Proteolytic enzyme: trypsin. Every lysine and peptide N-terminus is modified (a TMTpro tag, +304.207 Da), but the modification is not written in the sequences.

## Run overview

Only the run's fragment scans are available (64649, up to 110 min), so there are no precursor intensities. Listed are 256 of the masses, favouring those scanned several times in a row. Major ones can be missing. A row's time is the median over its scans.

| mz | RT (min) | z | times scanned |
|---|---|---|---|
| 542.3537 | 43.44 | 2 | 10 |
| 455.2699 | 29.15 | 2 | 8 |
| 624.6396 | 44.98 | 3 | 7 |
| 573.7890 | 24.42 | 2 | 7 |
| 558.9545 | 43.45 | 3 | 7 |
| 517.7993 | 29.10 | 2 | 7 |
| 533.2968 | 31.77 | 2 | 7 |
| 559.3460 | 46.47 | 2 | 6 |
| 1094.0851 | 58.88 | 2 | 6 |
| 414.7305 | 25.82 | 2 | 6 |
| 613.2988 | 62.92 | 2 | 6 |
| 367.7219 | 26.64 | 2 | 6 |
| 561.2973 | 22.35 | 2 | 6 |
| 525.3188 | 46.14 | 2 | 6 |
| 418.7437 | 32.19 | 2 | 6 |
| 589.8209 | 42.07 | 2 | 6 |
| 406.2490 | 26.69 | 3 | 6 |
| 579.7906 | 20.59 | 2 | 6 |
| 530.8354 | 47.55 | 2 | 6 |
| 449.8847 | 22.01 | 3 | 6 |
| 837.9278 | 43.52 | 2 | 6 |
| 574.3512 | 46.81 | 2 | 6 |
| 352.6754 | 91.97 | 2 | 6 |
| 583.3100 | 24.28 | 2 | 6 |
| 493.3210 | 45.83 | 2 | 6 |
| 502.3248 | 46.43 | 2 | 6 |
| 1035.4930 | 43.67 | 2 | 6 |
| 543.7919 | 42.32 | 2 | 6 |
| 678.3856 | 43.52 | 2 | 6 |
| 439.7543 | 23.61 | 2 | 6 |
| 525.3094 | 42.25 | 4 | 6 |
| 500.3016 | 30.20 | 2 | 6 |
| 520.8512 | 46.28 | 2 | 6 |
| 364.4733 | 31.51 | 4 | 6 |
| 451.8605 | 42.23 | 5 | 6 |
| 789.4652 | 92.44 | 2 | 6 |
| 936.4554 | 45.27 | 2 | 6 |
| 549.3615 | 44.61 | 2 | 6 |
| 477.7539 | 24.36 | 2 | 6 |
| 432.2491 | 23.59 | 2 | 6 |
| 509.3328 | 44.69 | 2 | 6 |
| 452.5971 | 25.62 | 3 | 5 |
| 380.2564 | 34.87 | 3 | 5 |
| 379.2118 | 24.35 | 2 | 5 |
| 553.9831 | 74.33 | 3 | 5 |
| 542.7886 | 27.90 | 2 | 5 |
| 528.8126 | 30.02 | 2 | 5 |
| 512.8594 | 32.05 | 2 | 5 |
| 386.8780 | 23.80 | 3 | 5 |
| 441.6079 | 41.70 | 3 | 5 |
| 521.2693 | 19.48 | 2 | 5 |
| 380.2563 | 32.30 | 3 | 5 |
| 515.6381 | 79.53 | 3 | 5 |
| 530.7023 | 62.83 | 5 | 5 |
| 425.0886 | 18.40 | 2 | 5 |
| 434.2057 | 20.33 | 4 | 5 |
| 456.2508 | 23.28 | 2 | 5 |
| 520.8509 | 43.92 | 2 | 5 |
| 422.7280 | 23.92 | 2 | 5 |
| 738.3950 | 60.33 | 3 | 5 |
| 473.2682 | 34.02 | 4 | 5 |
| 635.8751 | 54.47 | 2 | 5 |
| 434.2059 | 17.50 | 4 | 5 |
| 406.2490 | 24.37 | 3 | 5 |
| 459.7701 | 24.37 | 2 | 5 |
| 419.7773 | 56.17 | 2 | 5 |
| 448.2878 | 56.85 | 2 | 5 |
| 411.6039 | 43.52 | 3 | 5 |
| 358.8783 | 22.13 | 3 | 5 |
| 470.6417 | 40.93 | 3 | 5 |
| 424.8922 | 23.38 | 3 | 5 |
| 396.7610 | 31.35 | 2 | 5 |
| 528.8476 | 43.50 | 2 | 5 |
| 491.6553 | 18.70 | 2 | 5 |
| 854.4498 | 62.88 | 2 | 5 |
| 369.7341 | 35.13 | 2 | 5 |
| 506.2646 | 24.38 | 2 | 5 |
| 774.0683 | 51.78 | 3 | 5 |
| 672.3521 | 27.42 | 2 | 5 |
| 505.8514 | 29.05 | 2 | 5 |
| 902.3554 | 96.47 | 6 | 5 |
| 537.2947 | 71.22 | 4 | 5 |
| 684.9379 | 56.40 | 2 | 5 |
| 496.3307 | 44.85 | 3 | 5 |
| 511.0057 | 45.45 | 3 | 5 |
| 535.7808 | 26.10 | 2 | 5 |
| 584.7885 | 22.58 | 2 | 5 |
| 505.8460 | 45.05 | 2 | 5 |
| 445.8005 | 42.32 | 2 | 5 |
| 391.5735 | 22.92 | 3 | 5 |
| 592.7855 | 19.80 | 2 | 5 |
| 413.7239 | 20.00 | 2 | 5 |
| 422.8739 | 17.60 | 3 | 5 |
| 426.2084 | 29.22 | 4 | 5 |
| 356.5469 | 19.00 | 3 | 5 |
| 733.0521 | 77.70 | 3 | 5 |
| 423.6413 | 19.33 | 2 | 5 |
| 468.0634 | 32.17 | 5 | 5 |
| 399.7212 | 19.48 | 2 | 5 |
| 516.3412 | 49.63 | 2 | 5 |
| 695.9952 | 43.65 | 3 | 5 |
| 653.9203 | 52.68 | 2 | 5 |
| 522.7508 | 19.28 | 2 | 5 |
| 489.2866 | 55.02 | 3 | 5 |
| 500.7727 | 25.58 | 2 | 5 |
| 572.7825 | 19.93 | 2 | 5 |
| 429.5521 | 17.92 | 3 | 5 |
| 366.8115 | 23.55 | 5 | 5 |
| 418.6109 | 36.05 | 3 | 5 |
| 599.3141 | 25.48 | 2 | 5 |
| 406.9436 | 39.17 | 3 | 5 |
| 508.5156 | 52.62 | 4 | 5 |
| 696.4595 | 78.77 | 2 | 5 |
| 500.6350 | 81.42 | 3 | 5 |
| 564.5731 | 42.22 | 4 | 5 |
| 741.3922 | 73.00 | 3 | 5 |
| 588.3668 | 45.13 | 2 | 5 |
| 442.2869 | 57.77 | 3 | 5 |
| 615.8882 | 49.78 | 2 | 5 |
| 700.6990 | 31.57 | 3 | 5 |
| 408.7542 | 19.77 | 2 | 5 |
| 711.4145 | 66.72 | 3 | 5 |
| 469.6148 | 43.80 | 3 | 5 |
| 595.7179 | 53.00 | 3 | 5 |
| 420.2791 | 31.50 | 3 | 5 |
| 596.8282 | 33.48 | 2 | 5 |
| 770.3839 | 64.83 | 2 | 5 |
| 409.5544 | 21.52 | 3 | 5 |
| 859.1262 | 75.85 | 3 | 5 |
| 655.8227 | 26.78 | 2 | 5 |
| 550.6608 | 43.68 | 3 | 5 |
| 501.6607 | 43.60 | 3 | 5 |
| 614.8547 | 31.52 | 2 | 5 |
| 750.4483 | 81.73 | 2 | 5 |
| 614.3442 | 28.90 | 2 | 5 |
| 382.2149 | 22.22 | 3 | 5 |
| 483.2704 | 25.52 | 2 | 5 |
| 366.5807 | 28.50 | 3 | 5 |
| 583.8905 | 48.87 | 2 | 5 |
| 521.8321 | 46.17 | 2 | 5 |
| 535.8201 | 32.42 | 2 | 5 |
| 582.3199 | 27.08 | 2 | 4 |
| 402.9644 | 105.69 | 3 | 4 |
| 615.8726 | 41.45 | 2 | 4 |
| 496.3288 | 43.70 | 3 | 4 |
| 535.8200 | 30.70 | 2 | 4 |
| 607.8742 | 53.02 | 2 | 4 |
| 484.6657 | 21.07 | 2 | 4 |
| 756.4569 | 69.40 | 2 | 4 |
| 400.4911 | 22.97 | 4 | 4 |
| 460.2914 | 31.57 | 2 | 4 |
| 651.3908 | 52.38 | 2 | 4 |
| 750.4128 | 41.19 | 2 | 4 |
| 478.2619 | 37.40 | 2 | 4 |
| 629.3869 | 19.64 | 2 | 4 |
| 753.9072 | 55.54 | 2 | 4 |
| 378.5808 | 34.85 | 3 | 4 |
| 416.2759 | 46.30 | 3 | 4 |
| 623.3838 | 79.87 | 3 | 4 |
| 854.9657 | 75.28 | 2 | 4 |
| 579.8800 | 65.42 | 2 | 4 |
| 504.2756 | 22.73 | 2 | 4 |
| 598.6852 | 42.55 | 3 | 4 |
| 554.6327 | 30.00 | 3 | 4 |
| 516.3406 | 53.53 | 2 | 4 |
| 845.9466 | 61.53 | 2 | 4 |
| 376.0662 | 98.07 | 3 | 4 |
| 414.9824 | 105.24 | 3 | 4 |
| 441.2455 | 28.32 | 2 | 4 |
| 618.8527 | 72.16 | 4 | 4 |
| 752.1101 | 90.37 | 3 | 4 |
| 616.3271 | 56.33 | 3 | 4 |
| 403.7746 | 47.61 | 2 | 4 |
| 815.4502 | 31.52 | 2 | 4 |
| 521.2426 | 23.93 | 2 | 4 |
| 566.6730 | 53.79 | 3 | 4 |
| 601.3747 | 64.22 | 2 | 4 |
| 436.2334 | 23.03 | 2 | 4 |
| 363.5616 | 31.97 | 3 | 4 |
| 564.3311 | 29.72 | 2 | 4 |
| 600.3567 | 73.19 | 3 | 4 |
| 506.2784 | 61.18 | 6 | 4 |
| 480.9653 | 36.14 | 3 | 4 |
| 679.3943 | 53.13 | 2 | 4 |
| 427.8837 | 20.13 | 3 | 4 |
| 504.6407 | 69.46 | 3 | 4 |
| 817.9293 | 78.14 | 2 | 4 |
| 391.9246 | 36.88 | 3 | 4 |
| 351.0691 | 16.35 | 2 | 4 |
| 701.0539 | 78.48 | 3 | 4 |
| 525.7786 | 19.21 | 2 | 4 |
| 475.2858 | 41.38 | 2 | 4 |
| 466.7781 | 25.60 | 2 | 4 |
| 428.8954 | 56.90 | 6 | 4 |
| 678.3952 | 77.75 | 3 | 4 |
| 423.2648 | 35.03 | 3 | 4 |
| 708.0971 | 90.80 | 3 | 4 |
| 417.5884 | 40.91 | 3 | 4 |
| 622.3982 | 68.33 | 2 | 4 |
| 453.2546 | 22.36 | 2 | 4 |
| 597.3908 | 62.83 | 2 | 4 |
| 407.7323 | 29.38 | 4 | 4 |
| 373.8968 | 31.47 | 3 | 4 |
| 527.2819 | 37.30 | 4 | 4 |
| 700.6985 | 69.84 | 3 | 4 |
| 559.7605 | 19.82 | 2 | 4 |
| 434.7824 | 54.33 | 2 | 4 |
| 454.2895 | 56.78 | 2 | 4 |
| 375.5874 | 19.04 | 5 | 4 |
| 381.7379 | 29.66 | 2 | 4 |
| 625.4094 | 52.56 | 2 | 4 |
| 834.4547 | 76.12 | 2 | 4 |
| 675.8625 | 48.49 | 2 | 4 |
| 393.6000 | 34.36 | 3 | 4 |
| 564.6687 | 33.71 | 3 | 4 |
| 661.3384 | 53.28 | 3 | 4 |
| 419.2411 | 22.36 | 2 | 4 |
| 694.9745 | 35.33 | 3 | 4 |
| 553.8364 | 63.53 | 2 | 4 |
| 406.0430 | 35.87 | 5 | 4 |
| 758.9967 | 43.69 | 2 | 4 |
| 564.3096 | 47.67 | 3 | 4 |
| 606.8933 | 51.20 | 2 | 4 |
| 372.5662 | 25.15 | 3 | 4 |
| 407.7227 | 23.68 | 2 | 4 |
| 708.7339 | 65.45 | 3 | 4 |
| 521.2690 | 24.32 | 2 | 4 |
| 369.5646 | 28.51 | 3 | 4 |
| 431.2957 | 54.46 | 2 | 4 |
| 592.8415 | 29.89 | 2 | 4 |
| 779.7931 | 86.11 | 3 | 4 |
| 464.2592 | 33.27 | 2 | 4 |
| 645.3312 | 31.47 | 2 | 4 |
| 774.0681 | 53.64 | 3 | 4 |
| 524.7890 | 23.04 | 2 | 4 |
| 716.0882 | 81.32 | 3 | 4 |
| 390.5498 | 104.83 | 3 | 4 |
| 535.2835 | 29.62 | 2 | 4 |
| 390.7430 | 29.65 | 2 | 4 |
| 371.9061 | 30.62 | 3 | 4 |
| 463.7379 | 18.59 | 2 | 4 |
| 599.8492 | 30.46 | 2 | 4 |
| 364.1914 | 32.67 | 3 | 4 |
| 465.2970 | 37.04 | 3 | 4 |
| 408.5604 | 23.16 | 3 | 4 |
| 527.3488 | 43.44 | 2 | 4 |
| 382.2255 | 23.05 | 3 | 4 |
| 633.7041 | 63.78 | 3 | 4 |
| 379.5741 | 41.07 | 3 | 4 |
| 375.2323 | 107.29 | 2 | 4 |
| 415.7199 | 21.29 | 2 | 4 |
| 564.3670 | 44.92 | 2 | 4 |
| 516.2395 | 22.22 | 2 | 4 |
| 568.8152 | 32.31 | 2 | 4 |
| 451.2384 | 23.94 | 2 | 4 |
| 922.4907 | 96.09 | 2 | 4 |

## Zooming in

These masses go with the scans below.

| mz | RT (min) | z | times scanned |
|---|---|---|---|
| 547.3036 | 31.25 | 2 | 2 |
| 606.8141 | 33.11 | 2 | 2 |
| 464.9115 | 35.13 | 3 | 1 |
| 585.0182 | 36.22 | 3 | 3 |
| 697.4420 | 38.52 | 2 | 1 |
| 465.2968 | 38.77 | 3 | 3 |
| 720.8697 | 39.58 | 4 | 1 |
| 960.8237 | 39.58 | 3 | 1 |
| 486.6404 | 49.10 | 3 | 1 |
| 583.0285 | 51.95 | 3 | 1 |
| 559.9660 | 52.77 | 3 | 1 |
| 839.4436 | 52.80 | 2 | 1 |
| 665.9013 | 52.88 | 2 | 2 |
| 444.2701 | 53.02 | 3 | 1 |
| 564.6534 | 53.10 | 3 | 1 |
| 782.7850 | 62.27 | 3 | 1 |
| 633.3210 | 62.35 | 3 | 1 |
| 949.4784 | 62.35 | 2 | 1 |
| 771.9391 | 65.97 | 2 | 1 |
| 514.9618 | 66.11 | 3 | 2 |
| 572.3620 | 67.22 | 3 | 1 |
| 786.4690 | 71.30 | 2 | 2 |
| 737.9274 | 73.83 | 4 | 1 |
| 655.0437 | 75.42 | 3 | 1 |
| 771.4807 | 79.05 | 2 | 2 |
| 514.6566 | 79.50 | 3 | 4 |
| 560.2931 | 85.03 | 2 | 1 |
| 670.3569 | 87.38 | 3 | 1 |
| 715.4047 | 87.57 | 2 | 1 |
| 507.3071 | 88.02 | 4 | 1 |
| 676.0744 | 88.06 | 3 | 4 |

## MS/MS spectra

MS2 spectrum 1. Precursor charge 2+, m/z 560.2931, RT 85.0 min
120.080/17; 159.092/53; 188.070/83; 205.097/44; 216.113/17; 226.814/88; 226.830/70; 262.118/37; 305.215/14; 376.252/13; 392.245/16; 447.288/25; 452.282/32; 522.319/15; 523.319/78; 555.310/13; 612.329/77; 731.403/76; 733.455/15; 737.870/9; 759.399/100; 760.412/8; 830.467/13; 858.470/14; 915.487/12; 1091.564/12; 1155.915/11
Interpreted peaks:
205.10  y1+
262.12  y2+
392.25  b1+
555.31  b2+
612.33  b3+
759.40  b4+
858.47  b5+
915.49  b6+
731.40  a4+
830.47  a5+
120.08  imm F
159.09  imm W
305.22  tag ion
Ranked matches:
  SYGFVGW	99%

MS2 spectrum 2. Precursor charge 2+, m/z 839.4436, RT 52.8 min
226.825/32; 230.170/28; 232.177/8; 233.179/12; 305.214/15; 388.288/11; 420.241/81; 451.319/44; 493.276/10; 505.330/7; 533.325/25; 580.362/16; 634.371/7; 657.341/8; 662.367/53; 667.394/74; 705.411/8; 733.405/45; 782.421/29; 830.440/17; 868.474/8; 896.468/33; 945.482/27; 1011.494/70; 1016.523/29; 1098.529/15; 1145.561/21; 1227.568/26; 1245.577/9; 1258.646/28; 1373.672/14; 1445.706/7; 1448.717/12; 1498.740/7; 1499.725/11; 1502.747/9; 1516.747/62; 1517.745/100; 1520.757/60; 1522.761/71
Interpreted peaks:
451.32  y1+
580.36  y2+
667.39  y3+
782.42  y4+
945.48  y5+
1016.52  y6+
1145.56  y7+
1258.65  y8+
420.24  b1+
533.33  b2+
662.37  b3+
733.41  b4+
896.47  b5+
1011.49  b6+
1098.53  b7+
1227.57  b8+
505.33  a2+
634.37  a3+
705.41  a4+
868.47  a5+
830.44  parent-H2O++
305.21  tag ion
Ranked matches:
  DIEAYDSEK	99%

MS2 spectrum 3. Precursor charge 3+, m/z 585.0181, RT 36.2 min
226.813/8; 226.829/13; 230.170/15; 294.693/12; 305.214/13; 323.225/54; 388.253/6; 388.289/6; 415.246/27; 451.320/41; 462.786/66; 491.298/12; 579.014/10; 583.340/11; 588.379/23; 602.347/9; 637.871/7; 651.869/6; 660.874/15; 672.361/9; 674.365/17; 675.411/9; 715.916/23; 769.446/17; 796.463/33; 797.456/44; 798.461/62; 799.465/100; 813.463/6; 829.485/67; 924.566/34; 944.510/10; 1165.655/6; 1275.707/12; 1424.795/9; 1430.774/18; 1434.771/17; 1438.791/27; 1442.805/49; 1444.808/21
Interpreted peaks: -
Ranked matches: none found

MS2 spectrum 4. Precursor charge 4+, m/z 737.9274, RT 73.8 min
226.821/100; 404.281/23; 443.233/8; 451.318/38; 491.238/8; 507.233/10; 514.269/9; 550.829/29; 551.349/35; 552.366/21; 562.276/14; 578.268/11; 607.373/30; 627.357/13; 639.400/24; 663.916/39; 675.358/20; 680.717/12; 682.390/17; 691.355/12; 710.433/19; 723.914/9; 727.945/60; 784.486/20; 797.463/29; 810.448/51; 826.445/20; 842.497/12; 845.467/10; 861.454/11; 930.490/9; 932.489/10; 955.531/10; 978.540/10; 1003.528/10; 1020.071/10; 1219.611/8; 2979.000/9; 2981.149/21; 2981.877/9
Interpreted peaks:
451.32  y1+
552.37  y2+
639.40  y3+
710.43  y4+
797.46  y5+
550.83  b4++
607.37  b5++
663.92  b6++
727.95  b7++
784.49  b8++
1020.07  b13++
Ranked matches:
  AYKEILQIN[Deamidated]GGNQLSASTK	70%
  AYKEILQINGGN[Deamidated]QLSASTK	15%
  AYKEILQINGGNQ[Deamidated]LSASTK	10%
These differ only in where the modification sits.

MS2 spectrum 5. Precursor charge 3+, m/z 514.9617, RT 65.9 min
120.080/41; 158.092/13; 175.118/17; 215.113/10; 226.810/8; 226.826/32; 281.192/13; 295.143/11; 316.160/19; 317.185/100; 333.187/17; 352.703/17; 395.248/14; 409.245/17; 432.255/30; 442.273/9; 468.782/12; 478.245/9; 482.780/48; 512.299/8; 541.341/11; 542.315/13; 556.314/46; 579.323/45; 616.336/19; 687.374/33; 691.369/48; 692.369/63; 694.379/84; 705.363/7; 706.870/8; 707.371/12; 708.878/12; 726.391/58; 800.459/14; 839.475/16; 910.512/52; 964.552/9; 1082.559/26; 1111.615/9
Interpreted peaks:
175.12  y1+
333.19  y3+
432.26  y4+
579.32  y5+
726.39  y6+
839.48  y7+
910.51  y8+
1082.56  y10+
317.19  b3++
352.70  b4++
409.25  b5++
964.55  b6+
482.78  b6++
1111.62  b7+
556.31  b7++
158.09  y1-NH3+
215.11  y2-NH3+
316.16  y3-NH3+
616.34  b3-NH3+
687.37  b4-NH3+
800.46  b5-NH3+
295.14  internal FF
120.08  imm F
Ranked matches:
  RGDAIFFVTGR	99%

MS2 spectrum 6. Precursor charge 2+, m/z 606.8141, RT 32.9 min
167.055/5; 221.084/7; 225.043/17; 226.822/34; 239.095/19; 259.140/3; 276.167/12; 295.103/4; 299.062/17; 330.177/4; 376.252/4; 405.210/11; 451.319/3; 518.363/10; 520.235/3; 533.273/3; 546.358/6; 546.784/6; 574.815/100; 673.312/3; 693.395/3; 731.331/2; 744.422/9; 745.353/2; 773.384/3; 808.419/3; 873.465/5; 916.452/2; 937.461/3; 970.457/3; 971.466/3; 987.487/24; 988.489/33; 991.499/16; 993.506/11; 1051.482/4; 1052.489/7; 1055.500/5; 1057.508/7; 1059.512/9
Interpreted peaks:
276.17  y2+
405.21  y3+
520.24  y4+
376.25  b1+
546.36  b3+
693.40  b4+
808.42  b5+
937.46  b6+
259.14  y2-NH3+
773.38  y7-CH4SO+
744.42  b5-CH4SO+
873.47  b6-CH4SO+
518.36  a3+
574.82  parent-CH4SO++
Ranked matches:
  AGIM[Oxidation]DETR	90%

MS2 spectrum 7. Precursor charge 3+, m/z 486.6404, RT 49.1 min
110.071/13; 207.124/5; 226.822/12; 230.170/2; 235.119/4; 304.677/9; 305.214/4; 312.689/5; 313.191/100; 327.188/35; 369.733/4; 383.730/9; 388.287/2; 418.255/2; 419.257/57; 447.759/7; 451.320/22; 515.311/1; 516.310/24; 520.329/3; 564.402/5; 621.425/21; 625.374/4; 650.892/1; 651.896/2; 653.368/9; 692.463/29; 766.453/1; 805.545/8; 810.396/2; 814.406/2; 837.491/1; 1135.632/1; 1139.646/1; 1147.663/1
Interpreted peaks:
451.32  y1+
564.40  y2+
621.43  y3+
692.46  y4+
805.55  y5+
520.33  y7++
419.26  b1+
516.31  b2+
653.37  b3+
327.19  b3++
766.45  b4+
383.73  b4++
837.49  b5+
447.76  b6++
625.37  a3+
207.12  internal PH-CO
235.12  internal PH
110.07  imm H
305.21  tag ion
Ranked matches:
  NPHLAGIK	99%

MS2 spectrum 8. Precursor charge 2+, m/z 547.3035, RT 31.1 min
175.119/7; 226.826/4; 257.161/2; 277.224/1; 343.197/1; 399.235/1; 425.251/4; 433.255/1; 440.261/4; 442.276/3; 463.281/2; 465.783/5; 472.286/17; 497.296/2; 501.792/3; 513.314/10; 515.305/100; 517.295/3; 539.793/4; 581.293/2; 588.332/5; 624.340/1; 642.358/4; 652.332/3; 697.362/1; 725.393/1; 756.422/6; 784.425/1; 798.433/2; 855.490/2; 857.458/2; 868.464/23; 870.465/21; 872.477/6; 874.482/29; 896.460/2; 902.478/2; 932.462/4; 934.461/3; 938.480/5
Interpreted peaks:
175.12  y1+
442.28  y4+
513.31  y5+
257.16  y5++
642.36  y6+
581.29  b2+
652.33  b3+
425.25  y4-NH3+
517.30  b2-CH4SO+
588.33  b3-CH4SO+
756.42  b5-CH4SO+
855.49  b6-CH4SO+
624.34  a3+
515.31  parent-CH4SO++
Ranked matches:
  M[Oxidation]EAPAVR	90%

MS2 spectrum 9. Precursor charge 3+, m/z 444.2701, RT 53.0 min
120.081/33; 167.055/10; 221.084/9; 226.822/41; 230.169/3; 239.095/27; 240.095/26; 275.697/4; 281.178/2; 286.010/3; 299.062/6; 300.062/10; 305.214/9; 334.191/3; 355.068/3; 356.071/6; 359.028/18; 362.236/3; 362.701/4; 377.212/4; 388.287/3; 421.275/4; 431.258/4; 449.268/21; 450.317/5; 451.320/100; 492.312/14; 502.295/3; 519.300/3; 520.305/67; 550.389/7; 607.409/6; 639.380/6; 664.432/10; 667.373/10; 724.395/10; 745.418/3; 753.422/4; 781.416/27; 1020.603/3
Interpreted peaks:
451.32  y1+
550.39  y2+
275.70  y2++
607.41  y3+
664.43  y4+
362.24  b1+
449.27  b2+
520.31  b3+
667.37  b4+
724.40  b5+
781.42  b6+
431.26  b2-H2O+
502.30  b3-H2O+
421.28  a2+
492.31  a3+
639.38  a4+
753.42  a6+
120.08  imm F
305.21  tag ion
Ranked matches:
  GSAFGGVK	99%

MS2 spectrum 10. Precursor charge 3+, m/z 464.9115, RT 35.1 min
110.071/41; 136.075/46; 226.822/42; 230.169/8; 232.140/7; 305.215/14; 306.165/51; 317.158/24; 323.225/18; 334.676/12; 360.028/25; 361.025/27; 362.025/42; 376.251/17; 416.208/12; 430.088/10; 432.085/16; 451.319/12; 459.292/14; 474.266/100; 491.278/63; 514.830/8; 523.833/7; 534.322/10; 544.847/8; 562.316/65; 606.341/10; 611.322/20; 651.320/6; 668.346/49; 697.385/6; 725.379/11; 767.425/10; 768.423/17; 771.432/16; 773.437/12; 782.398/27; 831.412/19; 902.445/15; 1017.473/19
Interpreted peaks:
474.27  y4+
611.32  y5+
306.17  y5++
668.35  y6+
334.68  y6++
831.41  y7+
416.21  y7++
902.45  y8+
1017.47  y9+
376.25  b1+
491.28  b2+
562.32  b3+
725.38  b4+
782.40  b5+
651.32  y6-NH3+
534.32  a3+
697.39  a4+
110.07  imm H
136.08  imm Y
305.22  tag ion
Ranked matches:
  AN[Deamidated]AYGHGIER	99%

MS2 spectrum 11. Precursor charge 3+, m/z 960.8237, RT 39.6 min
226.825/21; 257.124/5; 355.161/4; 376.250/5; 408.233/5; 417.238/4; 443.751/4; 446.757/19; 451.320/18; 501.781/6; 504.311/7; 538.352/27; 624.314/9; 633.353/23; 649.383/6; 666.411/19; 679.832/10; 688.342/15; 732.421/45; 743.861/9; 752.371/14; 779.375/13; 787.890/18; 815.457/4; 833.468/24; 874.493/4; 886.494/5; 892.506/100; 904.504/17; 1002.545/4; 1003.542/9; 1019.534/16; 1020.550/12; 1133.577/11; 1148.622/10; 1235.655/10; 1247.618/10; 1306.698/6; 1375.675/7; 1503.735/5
Interpreted peaks:
451.32  y1+
538.35  y2+
666.41  y3+
892.51  y5+
446.76  y5++
1148.62  y8+
1235.66  y9+
1306.70  y10+
376.25  b1+
504.31  b2+
633.35  b3+
732.42  b4+
833.47  b5+
904.50  b6+
1019.53  b7+
1133.58  b8+
1247.62  b9+
1375.68  b10+
1503.74  b11+
649.38  y3-NH3+
874.49  y5-H2O+
1002.55  y6-H2O+
1003.54  y6-NH3+
501.78  y6-H2O++
815.46  b5-H2O+
886.49  b6-H2O+
257.12  internal QQ
355.16  internal QPE
Ranked matches:
  AQEVTADNNQQAASGAQPEQSK	99%

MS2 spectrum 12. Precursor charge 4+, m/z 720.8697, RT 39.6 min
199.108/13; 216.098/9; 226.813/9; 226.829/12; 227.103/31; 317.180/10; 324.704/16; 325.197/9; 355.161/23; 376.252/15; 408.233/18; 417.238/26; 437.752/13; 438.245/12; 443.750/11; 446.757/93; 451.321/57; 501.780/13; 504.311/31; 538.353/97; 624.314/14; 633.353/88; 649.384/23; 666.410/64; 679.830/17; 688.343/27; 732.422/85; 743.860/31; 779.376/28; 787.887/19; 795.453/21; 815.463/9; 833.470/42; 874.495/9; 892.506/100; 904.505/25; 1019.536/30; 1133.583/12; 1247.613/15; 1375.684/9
Same neutral mass as scan 11, at another charge and at about the same time. Shared peaks include that scan's b8+, b9+, b10+, y1+, y2+, y3+, y5+ and y5++.
Interpreted peaks:
451.32  y1+
538.35  y2+
666.41  y3+
795.45  y4+
892.51  y5+
446.76  y5++
376.25  b1+
504.31  b2+
633.35  b3+
732.42  b4+
833.47  b5+
904.51  b6+
1019.54  b7+
1133.58  b8+
1247.61  b9+
1375.68  b10+
649.38  y3-NH3+
324.70  y3-H2O++
325.20  y3-NH3++
874.50  y5-H2O+
437.75  y5-H2O++
438.25  y5-NH3++
501.78  y6-H2O++
815.46  b5-H2O+
199.11  internal PE-CO
216.10  internal QS
227.10  internal PE
355.16  internal QPE
Ranked matches:
  AQEVTADNNQQAASGAQPEQSK	99%

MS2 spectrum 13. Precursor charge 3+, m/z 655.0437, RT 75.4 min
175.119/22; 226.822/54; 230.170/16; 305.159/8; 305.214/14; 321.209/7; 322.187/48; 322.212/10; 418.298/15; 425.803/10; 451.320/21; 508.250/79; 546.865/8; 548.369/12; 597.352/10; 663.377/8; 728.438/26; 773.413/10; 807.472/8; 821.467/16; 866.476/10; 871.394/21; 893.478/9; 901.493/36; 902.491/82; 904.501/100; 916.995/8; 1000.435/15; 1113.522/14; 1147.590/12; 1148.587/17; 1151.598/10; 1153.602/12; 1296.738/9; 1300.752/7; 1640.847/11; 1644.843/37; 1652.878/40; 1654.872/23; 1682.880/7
Interpreted peaks:
175.12  y1+
322.19  y2+
508.25  y4+
871.39  y7+
1000.44  y8+
1113.52  y9+
773.41  y10++
418.30  b1+
425.80  b2++
546.87  b4++
728.44  b7++
821.47  b9++
305.16  y2-NH3+
305.21  tag ion
Ranked matches:
  LKLEFTDGEFR	99%

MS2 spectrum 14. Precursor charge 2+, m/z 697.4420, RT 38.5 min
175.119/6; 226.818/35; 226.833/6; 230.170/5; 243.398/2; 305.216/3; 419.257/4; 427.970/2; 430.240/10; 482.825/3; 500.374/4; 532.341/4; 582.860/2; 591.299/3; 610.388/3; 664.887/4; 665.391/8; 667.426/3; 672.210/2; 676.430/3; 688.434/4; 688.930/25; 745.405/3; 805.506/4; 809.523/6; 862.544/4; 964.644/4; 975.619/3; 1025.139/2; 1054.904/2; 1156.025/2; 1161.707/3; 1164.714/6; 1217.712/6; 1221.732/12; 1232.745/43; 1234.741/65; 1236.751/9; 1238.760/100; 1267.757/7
Interpreted peaks:
175.12  y1+
430.24  y4+
862.54  y5+
975.62  y6+
419.26  b1+
532.34  b2+
964.64  b3+
610.39  b6++
688.43  parent-H2O++
688.93  parent-NH3++
305.22  tag ion
Ranked matches:
  NLKPSAR	90%

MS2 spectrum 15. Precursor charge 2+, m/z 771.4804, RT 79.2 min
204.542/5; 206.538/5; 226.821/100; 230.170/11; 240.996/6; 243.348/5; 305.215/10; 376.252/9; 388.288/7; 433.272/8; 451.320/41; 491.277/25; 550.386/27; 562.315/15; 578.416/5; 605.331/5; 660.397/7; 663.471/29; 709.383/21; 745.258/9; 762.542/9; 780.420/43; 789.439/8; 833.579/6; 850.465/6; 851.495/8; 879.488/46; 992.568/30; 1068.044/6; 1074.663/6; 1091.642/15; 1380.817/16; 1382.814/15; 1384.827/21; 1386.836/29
Interpreted peaks:
451.32  y1+
550.39  y2+
663.47  y3+
762.54  y4+
833.58  y5+
376.25  b1+
491.28  b2+
562.32  b3+
709.38  b4+
780.42  b5+
879.49  b6+
992.57  b7+
1091.64  b8+
851.50  a6+
305.22  tag ion
Ranked matches:
  ADAFAVIVK	99%

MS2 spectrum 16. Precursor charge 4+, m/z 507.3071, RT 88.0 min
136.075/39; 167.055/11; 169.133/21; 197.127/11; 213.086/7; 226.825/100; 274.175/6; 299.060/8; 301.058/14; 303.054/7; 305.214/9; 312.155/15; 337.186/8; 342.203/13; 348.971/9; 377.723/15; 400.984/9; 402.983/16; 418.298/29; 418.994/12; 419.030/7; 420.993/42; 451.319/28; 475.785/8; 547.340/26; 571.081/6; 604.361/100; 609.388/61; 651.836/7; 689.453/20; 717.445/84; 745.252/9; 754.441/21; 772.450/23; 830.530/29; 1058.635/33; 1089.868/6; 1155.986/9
Interpreted peaks:
451.32  y1+
609.39  y3+
772.45  y4+
402.98  y12++++
418.30  b1+
547.34  b2+
604.36  b3+
717.45  b4+
830.53  b5+
1058.64  b7+
754.44  y4-H2O+
377.72  y4-H2O++
475.79  y6-H2O++
689.45  a4+
169.13  internal PV-CO
197.13  internal PV
213.09  internal DP
312.16  internal DPV
342.20  internal LLD
136.08  imm Y
305.21  tag ion
Ranked matches:
  LEGILLDPVYTGK	99%

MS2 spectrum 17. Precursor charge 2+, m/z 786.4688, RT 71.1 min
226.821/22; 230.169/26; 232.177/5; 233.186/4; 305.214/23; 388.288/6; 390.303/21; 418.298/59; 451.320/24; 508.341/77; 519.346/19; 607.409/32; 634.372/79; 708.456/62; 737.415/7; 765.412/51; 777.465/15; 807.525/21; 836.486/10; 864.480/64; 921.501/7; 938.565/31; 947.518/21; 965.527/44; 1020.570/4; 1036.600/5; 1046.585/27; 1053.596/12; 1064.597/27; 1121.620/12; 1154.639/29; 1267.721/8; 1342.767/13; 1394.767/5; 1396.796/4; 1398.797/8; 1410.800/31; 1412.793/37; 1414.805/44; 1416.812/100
Interpreted peaks:
451.32  y1+
508.34  y2+
607.41  y3+
708.46  y4+
807.53  y5+
938.57  y6+
1053.60  y7+
1154.64  y8+
418.30  b1+
519.35  b2+
634.37  b3+
765.41  b4+
864.48  b5+
965.53  b6+
1064.60  b7+
1121.62  b8+
947.52  b6-H2O+
1046.59  b7-H2O+
390.30  a1+
737.42  a4+
836.49  a5+
1036.60  a7+
777.47  parent-H2O++
305.21  tag ion
Ranked matches:
  LTDMVTVGK	99%

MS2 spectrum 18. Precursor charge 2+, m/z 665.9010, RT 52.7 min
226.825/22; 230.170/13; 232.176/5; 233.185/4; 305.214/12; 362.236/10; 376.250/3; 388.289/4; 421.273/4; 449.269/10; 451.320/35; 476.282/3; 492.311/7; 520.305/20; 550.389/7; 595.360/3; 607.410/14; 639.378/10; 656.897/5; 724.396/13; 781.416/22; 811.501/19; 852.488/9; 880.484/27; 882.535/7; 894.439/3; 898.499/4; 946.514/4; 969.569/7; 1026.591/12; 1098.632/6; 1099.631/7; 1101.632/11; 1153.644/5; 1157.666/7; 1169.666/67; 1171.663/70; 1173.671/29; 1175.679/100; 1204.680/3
The same neutral mass as scan 9, in a different charge state and at about the same time. Recurring here: that scan's b1+, b2+, b3+, b5+, b6+, y1+, y2+ and y3+.
Interpreted peaks:
451.32  y1+
550.39  y2+
607.41  y3+
811.50  y5+
882.54  y6+
969.57  y7+
362.24  b1+
449.27  b2+
520.31  b3+
724.40  b5+
781.42  b6+
880.48  b7+
476.28  y7-H2O++
421.27  a2+
492.31  a3+
852.49  a7+
656.90  parent-H2O++
305.21  tag ion
Ranked matches:
  GSAFGGVK	99%

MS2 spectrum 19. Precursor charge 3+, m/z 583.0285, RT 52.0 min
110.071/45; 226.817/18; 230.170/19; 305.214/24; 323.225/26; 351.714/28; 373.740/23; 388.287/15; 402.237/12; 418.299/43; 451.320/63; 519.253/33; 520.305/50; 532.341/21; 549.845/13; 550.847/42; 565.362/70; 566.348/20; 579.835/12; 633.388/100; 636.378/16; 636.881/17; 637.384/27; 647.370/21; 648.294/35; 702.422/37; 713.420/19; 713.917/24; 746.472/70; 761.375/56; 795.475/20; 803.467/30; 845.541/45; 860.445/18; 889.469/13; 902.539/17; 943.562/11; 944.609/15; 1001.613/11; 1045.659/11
Interpreted peaks:
451.32  y1+
565.36  y2+
702.42  y3+
351.71  y3++
803.47  y4+
402.24  y4++
902.54  y5+
1001.61  y6+
520.31  b2+
633.39  b3+
746.47  b4+
845.54  b5+
944.61  b6+
1045.66  b7+
110.07  imm H
305.21  tag ion
Ranked matches:
  SQIIVVTHNK	99%
Probably mixed in: INDNQVIEGAESR/3 at m/z 583.64, with y5+ 519.25, b2+ 532.34, b3+ 647.37, y6+ 648.29, y7+ 761.38, y8+ 860.45, b5+ 889.47

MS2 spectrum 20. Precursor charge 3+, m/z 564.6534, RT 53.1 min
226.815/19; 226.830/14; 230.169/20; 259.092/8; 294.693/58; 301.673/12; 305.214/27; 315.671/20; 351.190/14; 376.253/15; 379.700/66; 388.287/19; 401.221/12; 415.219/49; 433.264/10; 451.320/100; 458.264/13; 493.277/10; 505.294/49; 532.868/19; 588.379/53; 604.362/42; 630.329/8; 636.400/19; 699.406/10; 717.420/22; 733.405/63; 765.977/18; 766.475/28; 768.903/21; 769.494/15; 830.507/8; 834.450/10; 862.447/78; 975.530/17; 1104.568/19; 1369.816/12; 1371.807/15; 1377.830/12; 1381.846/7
Interpreted peaks:
451.32  y1+
588.38  y2+
294.69  y2++
717.42  y3+
830.51  y4+
376.25  b1+
505.29  b2+
604.36  b3+
733.41  b4+
862.45  b5+
975.53  b6+
1104.57  b7+
699.41  y3-H2O+
834.45  a5+
259.09  internal EE
305.21  tag ion
Ranked matches:
  AEVEELEHK	99%

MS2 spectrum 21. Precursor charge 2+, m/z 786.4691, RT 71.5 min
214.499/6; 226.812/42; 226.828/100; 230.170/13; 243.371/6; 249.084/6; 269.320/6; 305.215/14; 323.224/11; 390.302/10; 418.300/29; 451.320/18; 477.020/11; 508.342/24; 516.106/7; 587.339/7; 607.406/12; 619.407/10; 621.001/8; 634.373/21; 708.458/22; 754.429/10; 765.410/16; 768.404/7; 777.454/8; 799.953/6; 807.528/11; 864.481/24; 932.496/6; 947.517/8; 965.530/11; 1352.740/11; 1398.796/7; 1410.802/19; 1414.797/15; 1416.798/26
The same precursor as scan 17 and at about the same time. Recurring here: scan 17's b4+, b5+, b6+, y1+, y2+, y3+, y4+ and y5+.
Interpreted peaks:
451.32  y1+
508.34  y2+
607.41  y3+
708.46  y4+
807.53  y5+
418.30  b1+
634.37  b3+
765.41  b4+
864.48  b5+
965.53  b6+
947.52  b6-H2O+
390.30  a1+
305.22  tag ion
Ranked matches:
  LTDMVTVGK	99%

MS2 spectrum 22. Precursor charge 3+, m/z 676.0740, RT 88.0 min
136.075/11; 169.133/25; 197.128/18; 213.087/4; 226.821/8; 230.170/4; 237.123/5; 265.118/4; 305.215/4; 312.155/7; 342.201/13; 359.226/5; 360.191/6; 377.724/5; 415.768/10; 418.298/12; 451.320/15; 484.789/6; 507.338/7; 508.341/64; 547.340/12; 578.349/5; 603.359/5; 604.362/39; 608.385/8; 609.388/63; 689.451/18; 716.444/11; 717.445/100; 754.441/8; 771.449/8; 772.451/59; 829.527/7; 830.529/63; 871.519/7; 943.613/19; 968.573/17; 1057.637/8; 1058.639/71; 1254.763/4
Same neutral mass as scan 16, at another charge and at about the same time. The peaks in common include scan 16's b2+, b3+, b4+, b5+, b7+, y1+, y3+ and y4+.
Interpreted peaks:
451.32  y1+
508.34  y2+
609.39  y3+
772.45  y4+
871.52  y5+
968.57  y6+
484.79  y6++
418.30  b1+
547.34  b2+
604.36  b3+
717.45  b4+
830.53  b5+
943.61  b6+
1058.64  b7+
1254.76  b9+
754.44  y4-H2O+
377.72  y4-H2O++
689.45  a4+
169.13  internal PV-CO
197.13  internal PV
213.09  internal DP
237.12  internal YT-CO
265.12  internal YT
312.16  internal DPV
342.20  internal LLD
360.19  internal PVY
136.08  imm Y
305.22  tag ion
Ranked matches:
  LEGILLDPVYTGK	99%

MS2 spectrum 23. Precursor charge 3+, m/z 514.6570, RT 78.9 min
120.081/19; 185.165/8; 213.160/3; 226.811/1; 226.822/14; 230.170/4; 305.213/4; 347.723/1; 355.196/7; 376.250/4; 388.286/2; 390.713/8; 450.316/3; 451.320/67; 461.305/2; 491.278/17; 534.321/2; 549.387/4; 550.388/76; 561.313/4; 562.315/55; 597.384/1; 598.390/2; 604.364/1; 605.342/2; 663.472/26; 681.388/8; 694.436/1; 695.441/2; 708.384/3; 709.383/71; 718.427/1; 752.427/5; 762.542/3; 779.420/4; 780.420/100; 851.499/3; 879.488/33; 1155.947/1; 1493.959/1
The same neutral mass as scan 15, at another charge and at about the same time. Recurring here: scan 15's b3+, b4+, b5+, b6+, y1+, y2+, y3+ and y4+.
Interpreted peaks:
451.32  y1+
550.39  y2+
663.47  y3+
762.54  y4+
376.25  b1+
491.28  b2+
562.32  b3+
709.38  b4+
780.42  b5+
879.49  b6+
534.32  a3+
681.39  a4+
752.43  a5+
851.50  a6+
185.17  internal VI-CO
213.16  internal VI
120.08  imm F
305.21  tag ion
Ranked matches:
  ADAFAVIVK	99%

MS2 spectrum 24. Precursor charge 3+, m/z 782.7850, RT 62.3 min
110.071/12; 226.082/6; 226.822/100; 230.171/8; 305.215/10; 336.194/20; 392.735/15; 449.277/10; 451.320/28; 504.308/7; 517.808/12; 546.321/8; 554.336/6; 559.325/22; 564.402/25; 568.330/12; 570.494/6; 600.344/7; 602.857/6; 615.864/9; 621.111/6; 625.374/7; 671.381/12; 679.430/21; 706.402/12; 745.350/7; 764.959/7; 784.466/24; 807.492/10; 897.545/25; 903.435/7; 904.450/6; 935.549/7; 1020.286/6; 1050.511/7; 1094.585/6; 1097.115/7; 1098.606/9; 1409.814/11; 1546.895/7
Interpreted peaks:
451.32  y1+
564.40  y2+
679.43  y3+
807.49  y4+
935.55  y5+
1098.61  y6+
600.34  b3+
671.38  b4+
336.19  b4++
784.47  b5+
392.74  b5++
897.55  b6+
449.28  b6++
517.81  b7++
568.33  b8++
706.40  b10++
559.33  b8-H2O++
615.86  b9-H2O++
110.07  imm H
305.22  tag ion
Ranked matches:
  TGHALLHTLYQQN[Deamidated]LK	98%

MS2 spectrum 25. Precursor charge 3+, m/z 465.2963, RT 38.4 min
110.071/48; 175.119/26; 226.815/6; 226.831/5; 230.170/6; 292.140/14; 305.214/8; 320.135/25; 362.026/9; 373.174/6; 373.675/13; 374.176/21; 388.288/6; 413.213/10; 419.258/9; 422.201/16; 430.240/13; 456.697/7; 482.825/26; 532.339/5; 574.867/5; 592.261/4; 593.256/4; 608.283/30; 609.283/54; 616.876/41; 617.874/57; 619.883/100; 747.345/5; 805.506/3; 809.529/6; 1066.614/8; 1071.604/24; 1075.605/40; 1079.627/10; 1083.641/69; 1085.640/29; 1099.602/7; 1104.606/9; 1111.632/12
The same neutral mass as scan 14, in a different charge state and at about the same time. The peaks in common include that scan's b1+, b2+, y1+ and y4+.
Interpreted peaks:
175.12  y1+
430.24  y4+
419.26  b1+
532.34  b2+
482.83  b3++
574.87  b5++
413.21  y4-NH3+
305.21  tag ion
Ranked matches:
  NLKPSAR	90%

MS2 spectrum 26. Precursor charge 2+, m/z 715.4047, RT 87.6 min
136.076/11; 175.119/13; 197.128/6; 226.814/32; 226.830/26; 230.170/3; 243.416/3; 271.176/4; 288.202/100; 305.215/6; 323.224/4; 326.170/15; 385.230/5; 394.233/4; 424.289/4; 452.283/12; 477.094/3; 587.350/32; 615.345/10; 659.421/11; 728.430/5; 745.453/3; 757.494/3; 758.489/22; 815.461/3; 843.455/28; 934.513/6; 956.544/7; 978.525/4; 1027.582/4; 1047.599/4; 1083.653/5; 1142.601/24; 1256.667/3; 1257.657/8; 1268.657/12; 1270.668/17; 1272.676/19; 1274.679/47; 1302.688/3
Interpreted peaks:
175.12  y1+
288.20  y2+
587.35  y5+
815.46  y7+
978.53  y8+
452.28  b1+
615.35  b2+
728.43  b3+
843.46  b4+
956.54  b5+
1027.58  b6+
1142.60  b7+
271.18  y2-NH3+
424.29  a1+
136.08  imm Y
305.22  tag ion
Ranked matches:
  FYLDLADLR	99%

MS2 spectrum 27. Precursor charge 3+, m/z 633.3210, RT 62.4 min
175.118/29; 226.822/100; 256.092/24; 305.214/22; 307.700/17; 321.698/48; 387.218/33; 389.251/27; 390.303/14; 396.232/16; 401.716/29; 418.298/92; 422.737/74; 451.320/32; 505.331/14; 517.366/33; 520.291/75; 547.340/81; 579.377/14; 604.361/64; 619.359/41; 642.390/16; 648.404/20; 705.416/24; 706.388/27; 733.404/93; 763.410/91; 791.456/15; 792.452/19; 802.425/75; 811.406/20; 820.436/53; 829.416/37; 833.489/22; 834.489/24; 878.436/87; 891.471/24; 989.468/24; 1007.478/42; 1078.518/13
Interpreted peaks:
175.12  y1+
389.25  y3+
520.29  y4+
619.36  y5+
706.39  y6+
763.41  y7+
878.44  y8+
1007.48  y9+
1078.52  y10+
418.30  b1+
547.34  b2+
604.36  b3+
733.40  b4+
820.44  b5+
891.47  b6+
989.47  y9-H2O+
802.43  b5-H2O+
390.30  a1+
305.21  tag ion
Ranked matches:
  LEGESAEDGSVMTLR	99%

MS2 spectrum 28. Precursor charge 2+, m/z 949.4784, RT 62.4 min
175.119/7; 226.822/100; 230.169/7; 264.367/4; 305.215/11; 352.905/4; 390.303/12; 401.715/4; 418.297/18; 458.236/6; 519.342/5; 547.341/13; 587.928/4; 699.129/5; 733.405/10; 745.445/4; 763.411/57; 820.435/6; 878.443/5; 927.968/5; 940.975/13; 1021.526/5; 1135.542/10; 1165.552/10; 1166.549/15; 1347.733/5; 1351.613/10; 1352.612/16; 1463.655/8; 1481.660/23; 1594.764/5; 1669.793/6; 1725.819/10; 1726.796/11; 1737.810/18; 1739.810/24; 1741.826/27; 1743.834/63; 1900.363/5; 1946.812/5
Same neutral mass as scan 27, at another charge and at about the same time. Shared peaks include scan 27's b1+, b2+, b4+, b5+, y1+, y7+ and y8+.
Interpreted peaks:
175.12  y1+
763.41  y7+
878.44  y8+
1165.55  y11+
1351.61  y13+
418.30  b1+
547.34  b2+
733.41  b4+
820.44  b5+
1135.54  b8+
390.30  a1+
519.34  a2+
305.22  tag ion
1352.61  y13+ isotope
Ranked matches:
  LEGESAEDGSVMTLR	99%

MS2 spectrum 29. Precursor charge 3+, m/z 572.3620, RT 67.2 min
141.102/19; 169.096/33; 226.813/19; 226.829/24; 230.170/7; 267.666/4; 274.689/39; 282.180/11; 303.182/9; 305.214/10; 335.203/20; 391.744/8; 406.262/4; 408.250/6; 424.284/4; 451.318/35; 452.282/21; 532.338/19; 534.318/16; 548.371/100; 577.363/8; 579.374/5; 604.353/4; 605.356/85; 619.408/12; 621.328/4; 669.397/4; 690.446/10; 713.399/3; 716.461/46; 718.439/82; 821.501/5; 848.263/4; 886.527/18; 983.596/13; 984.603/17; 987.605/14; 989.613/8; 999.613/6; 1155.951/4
Interpreted peaks:
451.32  y1+
548.37  y2+
274.69  y2++
619.41  y3+
716.46  y4+
406.26  b1+
534.32  b2+
605.36  b3+
718.44  b4+
886.53  b6+
999.61  b7+
577.36  a3+
690.45  a4+
141.10  internal PA-CO
169.10  internal PA
282.18  internal AIP
305.21  tag ion
Ranked matches:
  TQAIPALPAPK	99%

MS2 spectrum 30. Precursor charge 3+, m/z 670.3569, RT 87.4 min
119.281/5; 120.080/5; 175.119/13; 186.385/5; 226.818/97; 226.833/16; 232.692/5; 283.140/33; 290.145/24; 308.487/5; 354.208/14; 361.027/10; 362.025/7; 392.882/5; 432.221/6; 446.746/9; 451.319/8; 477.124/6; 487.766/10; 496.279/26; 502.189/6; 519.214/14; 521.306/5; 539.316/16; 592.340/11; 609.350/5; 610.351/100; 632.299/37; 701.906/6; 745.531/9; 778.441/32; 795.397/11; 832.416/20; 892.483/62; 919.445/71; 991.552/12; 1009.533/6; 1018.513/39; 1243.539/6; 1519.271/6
Interpreted peaks:
175.12  y1+
290.15  y2+
519.21  y4+
632.30  y5+
832.42  y7+
919.45  y8+
1018.51  y9+
539.32  b2+
610.35  b3+
778.44  b5+
892.48  b6+
991.55  b7+
502.19  y4-NH3+
521.31  b2-H2O+
592.34  b3-H2O+
283.14  internal PAN
120.08  imm F
Ranked matches:
  FSAPANVVSSILNDDR	99%

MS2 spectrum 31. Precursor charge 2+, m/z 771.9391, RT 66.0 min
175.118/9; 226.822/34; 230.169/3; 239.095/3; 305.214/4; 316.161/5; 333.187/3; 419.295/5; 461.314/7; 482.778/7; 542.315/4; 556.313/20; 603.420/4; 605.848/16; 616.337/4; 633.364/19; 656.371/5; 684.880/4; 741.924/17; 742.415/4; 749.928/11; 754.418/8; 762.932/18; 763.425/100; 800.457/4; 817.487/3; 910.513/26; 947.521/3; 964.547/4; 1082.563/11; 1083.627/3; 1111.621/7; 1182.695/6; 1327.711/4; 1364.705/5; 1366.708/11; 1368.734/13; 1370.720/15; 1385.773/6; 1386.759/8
Same neutral mass as scan 5, in a different charge state and at about the same time. The peaks in common include scan 5's b6+, b6++, b7+, b7++, y1+, y3+, y8+ and y10+.
Interpreted peaks:
175.12  y1+
333.19  y3+
910.51  y8+
1082.56  y10+
461.31  b1+
633.36  b3+
817.49  b5+
964.55  b6+
482.78  b6++
1111.62  b7+
556.31  b7++
605.85  b8++
656.37  b9++
684.88  b10++
316.16  y3-NH3+
616.34  b3-NH3+
800.46  b5-NH3+
947.52  b6-NH3+
1083.63  a7+
762.93  parent-H2O++
763.43  parent-NH3++
305.21  tag ion
Ranked matches:
  RGDAIFFVTGR	99%

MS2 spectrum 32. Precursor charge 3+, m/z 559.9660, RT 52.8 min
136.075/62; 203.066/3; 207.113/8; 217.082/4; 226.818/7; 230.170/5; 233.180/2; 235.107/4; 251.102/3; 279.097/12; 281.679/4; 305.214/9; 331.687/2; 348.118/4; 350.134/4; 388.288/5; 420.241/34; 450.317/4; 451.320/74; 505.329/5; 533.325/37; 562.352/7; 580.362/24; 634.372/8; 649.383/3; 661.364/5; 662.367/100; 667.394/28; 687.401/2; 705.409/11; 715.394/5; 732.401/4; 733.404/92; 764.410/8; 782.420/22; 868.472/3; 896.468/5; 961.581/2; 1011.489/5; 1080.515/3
Same neutral mass as scan 2, in a different charge state and at about the same time. The peaks in common include scan 2's b3+, b4+, b5+, b6+, y1+, y2+, y3+ and y4+.
Interpreted peaks:
451.32  y1+
580.36  y2+
667.39  y3+
782.42  y4+
420.24  b1+
533.33  b2+
662.37  b3+
733.40  b4+
896.47  b5+
1011.49  b6+
562.35  y2-H2O+
281.68  y2-H2O++
649.38  y3-H2O+
764.41  y4-H2O+
715.39  b4-H2O+
1080.52  b7-H2O+
505.33  a2+
634.37  a3+
705.41  a4+
868.47  a5+
203.07  internal DS
207.11  internal AY-CO
217.08  internal SE
235.11  internal AY
251.10  internal YD-CO
279.10  internal YD
350.13  internal AYD
136.08  imm Y
305.21  tag ion
Ranked matches:
  DIEAYDSEK	99%

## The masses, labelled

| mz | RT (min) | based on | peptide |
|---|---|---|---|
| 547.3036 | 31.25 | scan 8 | M[Oxidation]EAPAVR |
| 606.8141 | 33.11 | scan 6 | AGIM[Oxidation]DETR |
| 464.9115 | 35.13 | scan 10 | AN[Deamidated]AYGHGIER |
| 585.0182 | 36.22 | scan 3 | unknown |
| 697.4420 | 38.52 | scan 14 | NLKPSAR |
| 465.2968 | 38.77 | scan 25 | NLKPSAR |
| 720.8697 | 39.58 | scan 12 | AQEVTADNNQQAASGAQPEQSK |
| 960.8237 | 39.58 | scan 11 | AQEVTADNNQQAASGAQPEQSK |
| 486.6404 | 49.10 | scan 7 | NPHLAGIK |
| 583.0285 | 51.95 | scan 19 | SQIIVVTHNK |
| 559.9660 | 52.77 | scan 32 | DIEAYDSEK |
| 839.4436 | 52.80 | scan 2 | DIEAYDSEK |
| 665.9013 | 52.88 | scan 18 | GSAFGGVK |
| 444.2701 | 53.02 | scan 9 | GSAFGGVK |
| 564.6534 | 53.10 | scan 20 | AEVEELEHK |
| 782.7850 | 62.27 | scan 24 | TGHALLHTLYQQN[Deamidated]LK |
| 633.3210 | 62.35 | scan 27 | LEGESAEDGSVMTLR |
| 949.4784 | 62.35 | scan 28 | LEGESAEDGSVMTLR |
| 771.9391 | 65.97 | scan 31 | RGDAIFFVTGR |
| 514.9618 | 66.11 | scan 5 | RGDAIFFVTGR |
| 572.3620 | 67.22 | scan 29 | TQAIPALPAPK |
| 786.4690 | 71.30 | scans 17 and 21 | LTDMVTVGK |
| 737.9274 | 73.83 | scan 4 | AYKEILQIN[Deamidated]GGNQLSASTK (site uncertain) |
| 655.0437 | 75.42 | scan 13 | LKLEFTDGEFR |
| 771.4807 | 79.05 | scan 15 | ADAFAVIVK |
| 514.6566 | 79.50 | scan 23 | ADAFAVIVK |
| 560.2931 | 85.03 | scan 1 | SYGFVGW |
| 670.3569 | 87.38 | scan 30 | FSAPANVVSSILNDDR |
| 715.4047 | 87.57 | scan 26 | FYLDLADLR |
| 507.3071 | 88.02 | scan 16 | LEGILLDPVYTGK |
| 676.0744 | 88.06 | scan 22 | LEGILLDPVYTGK |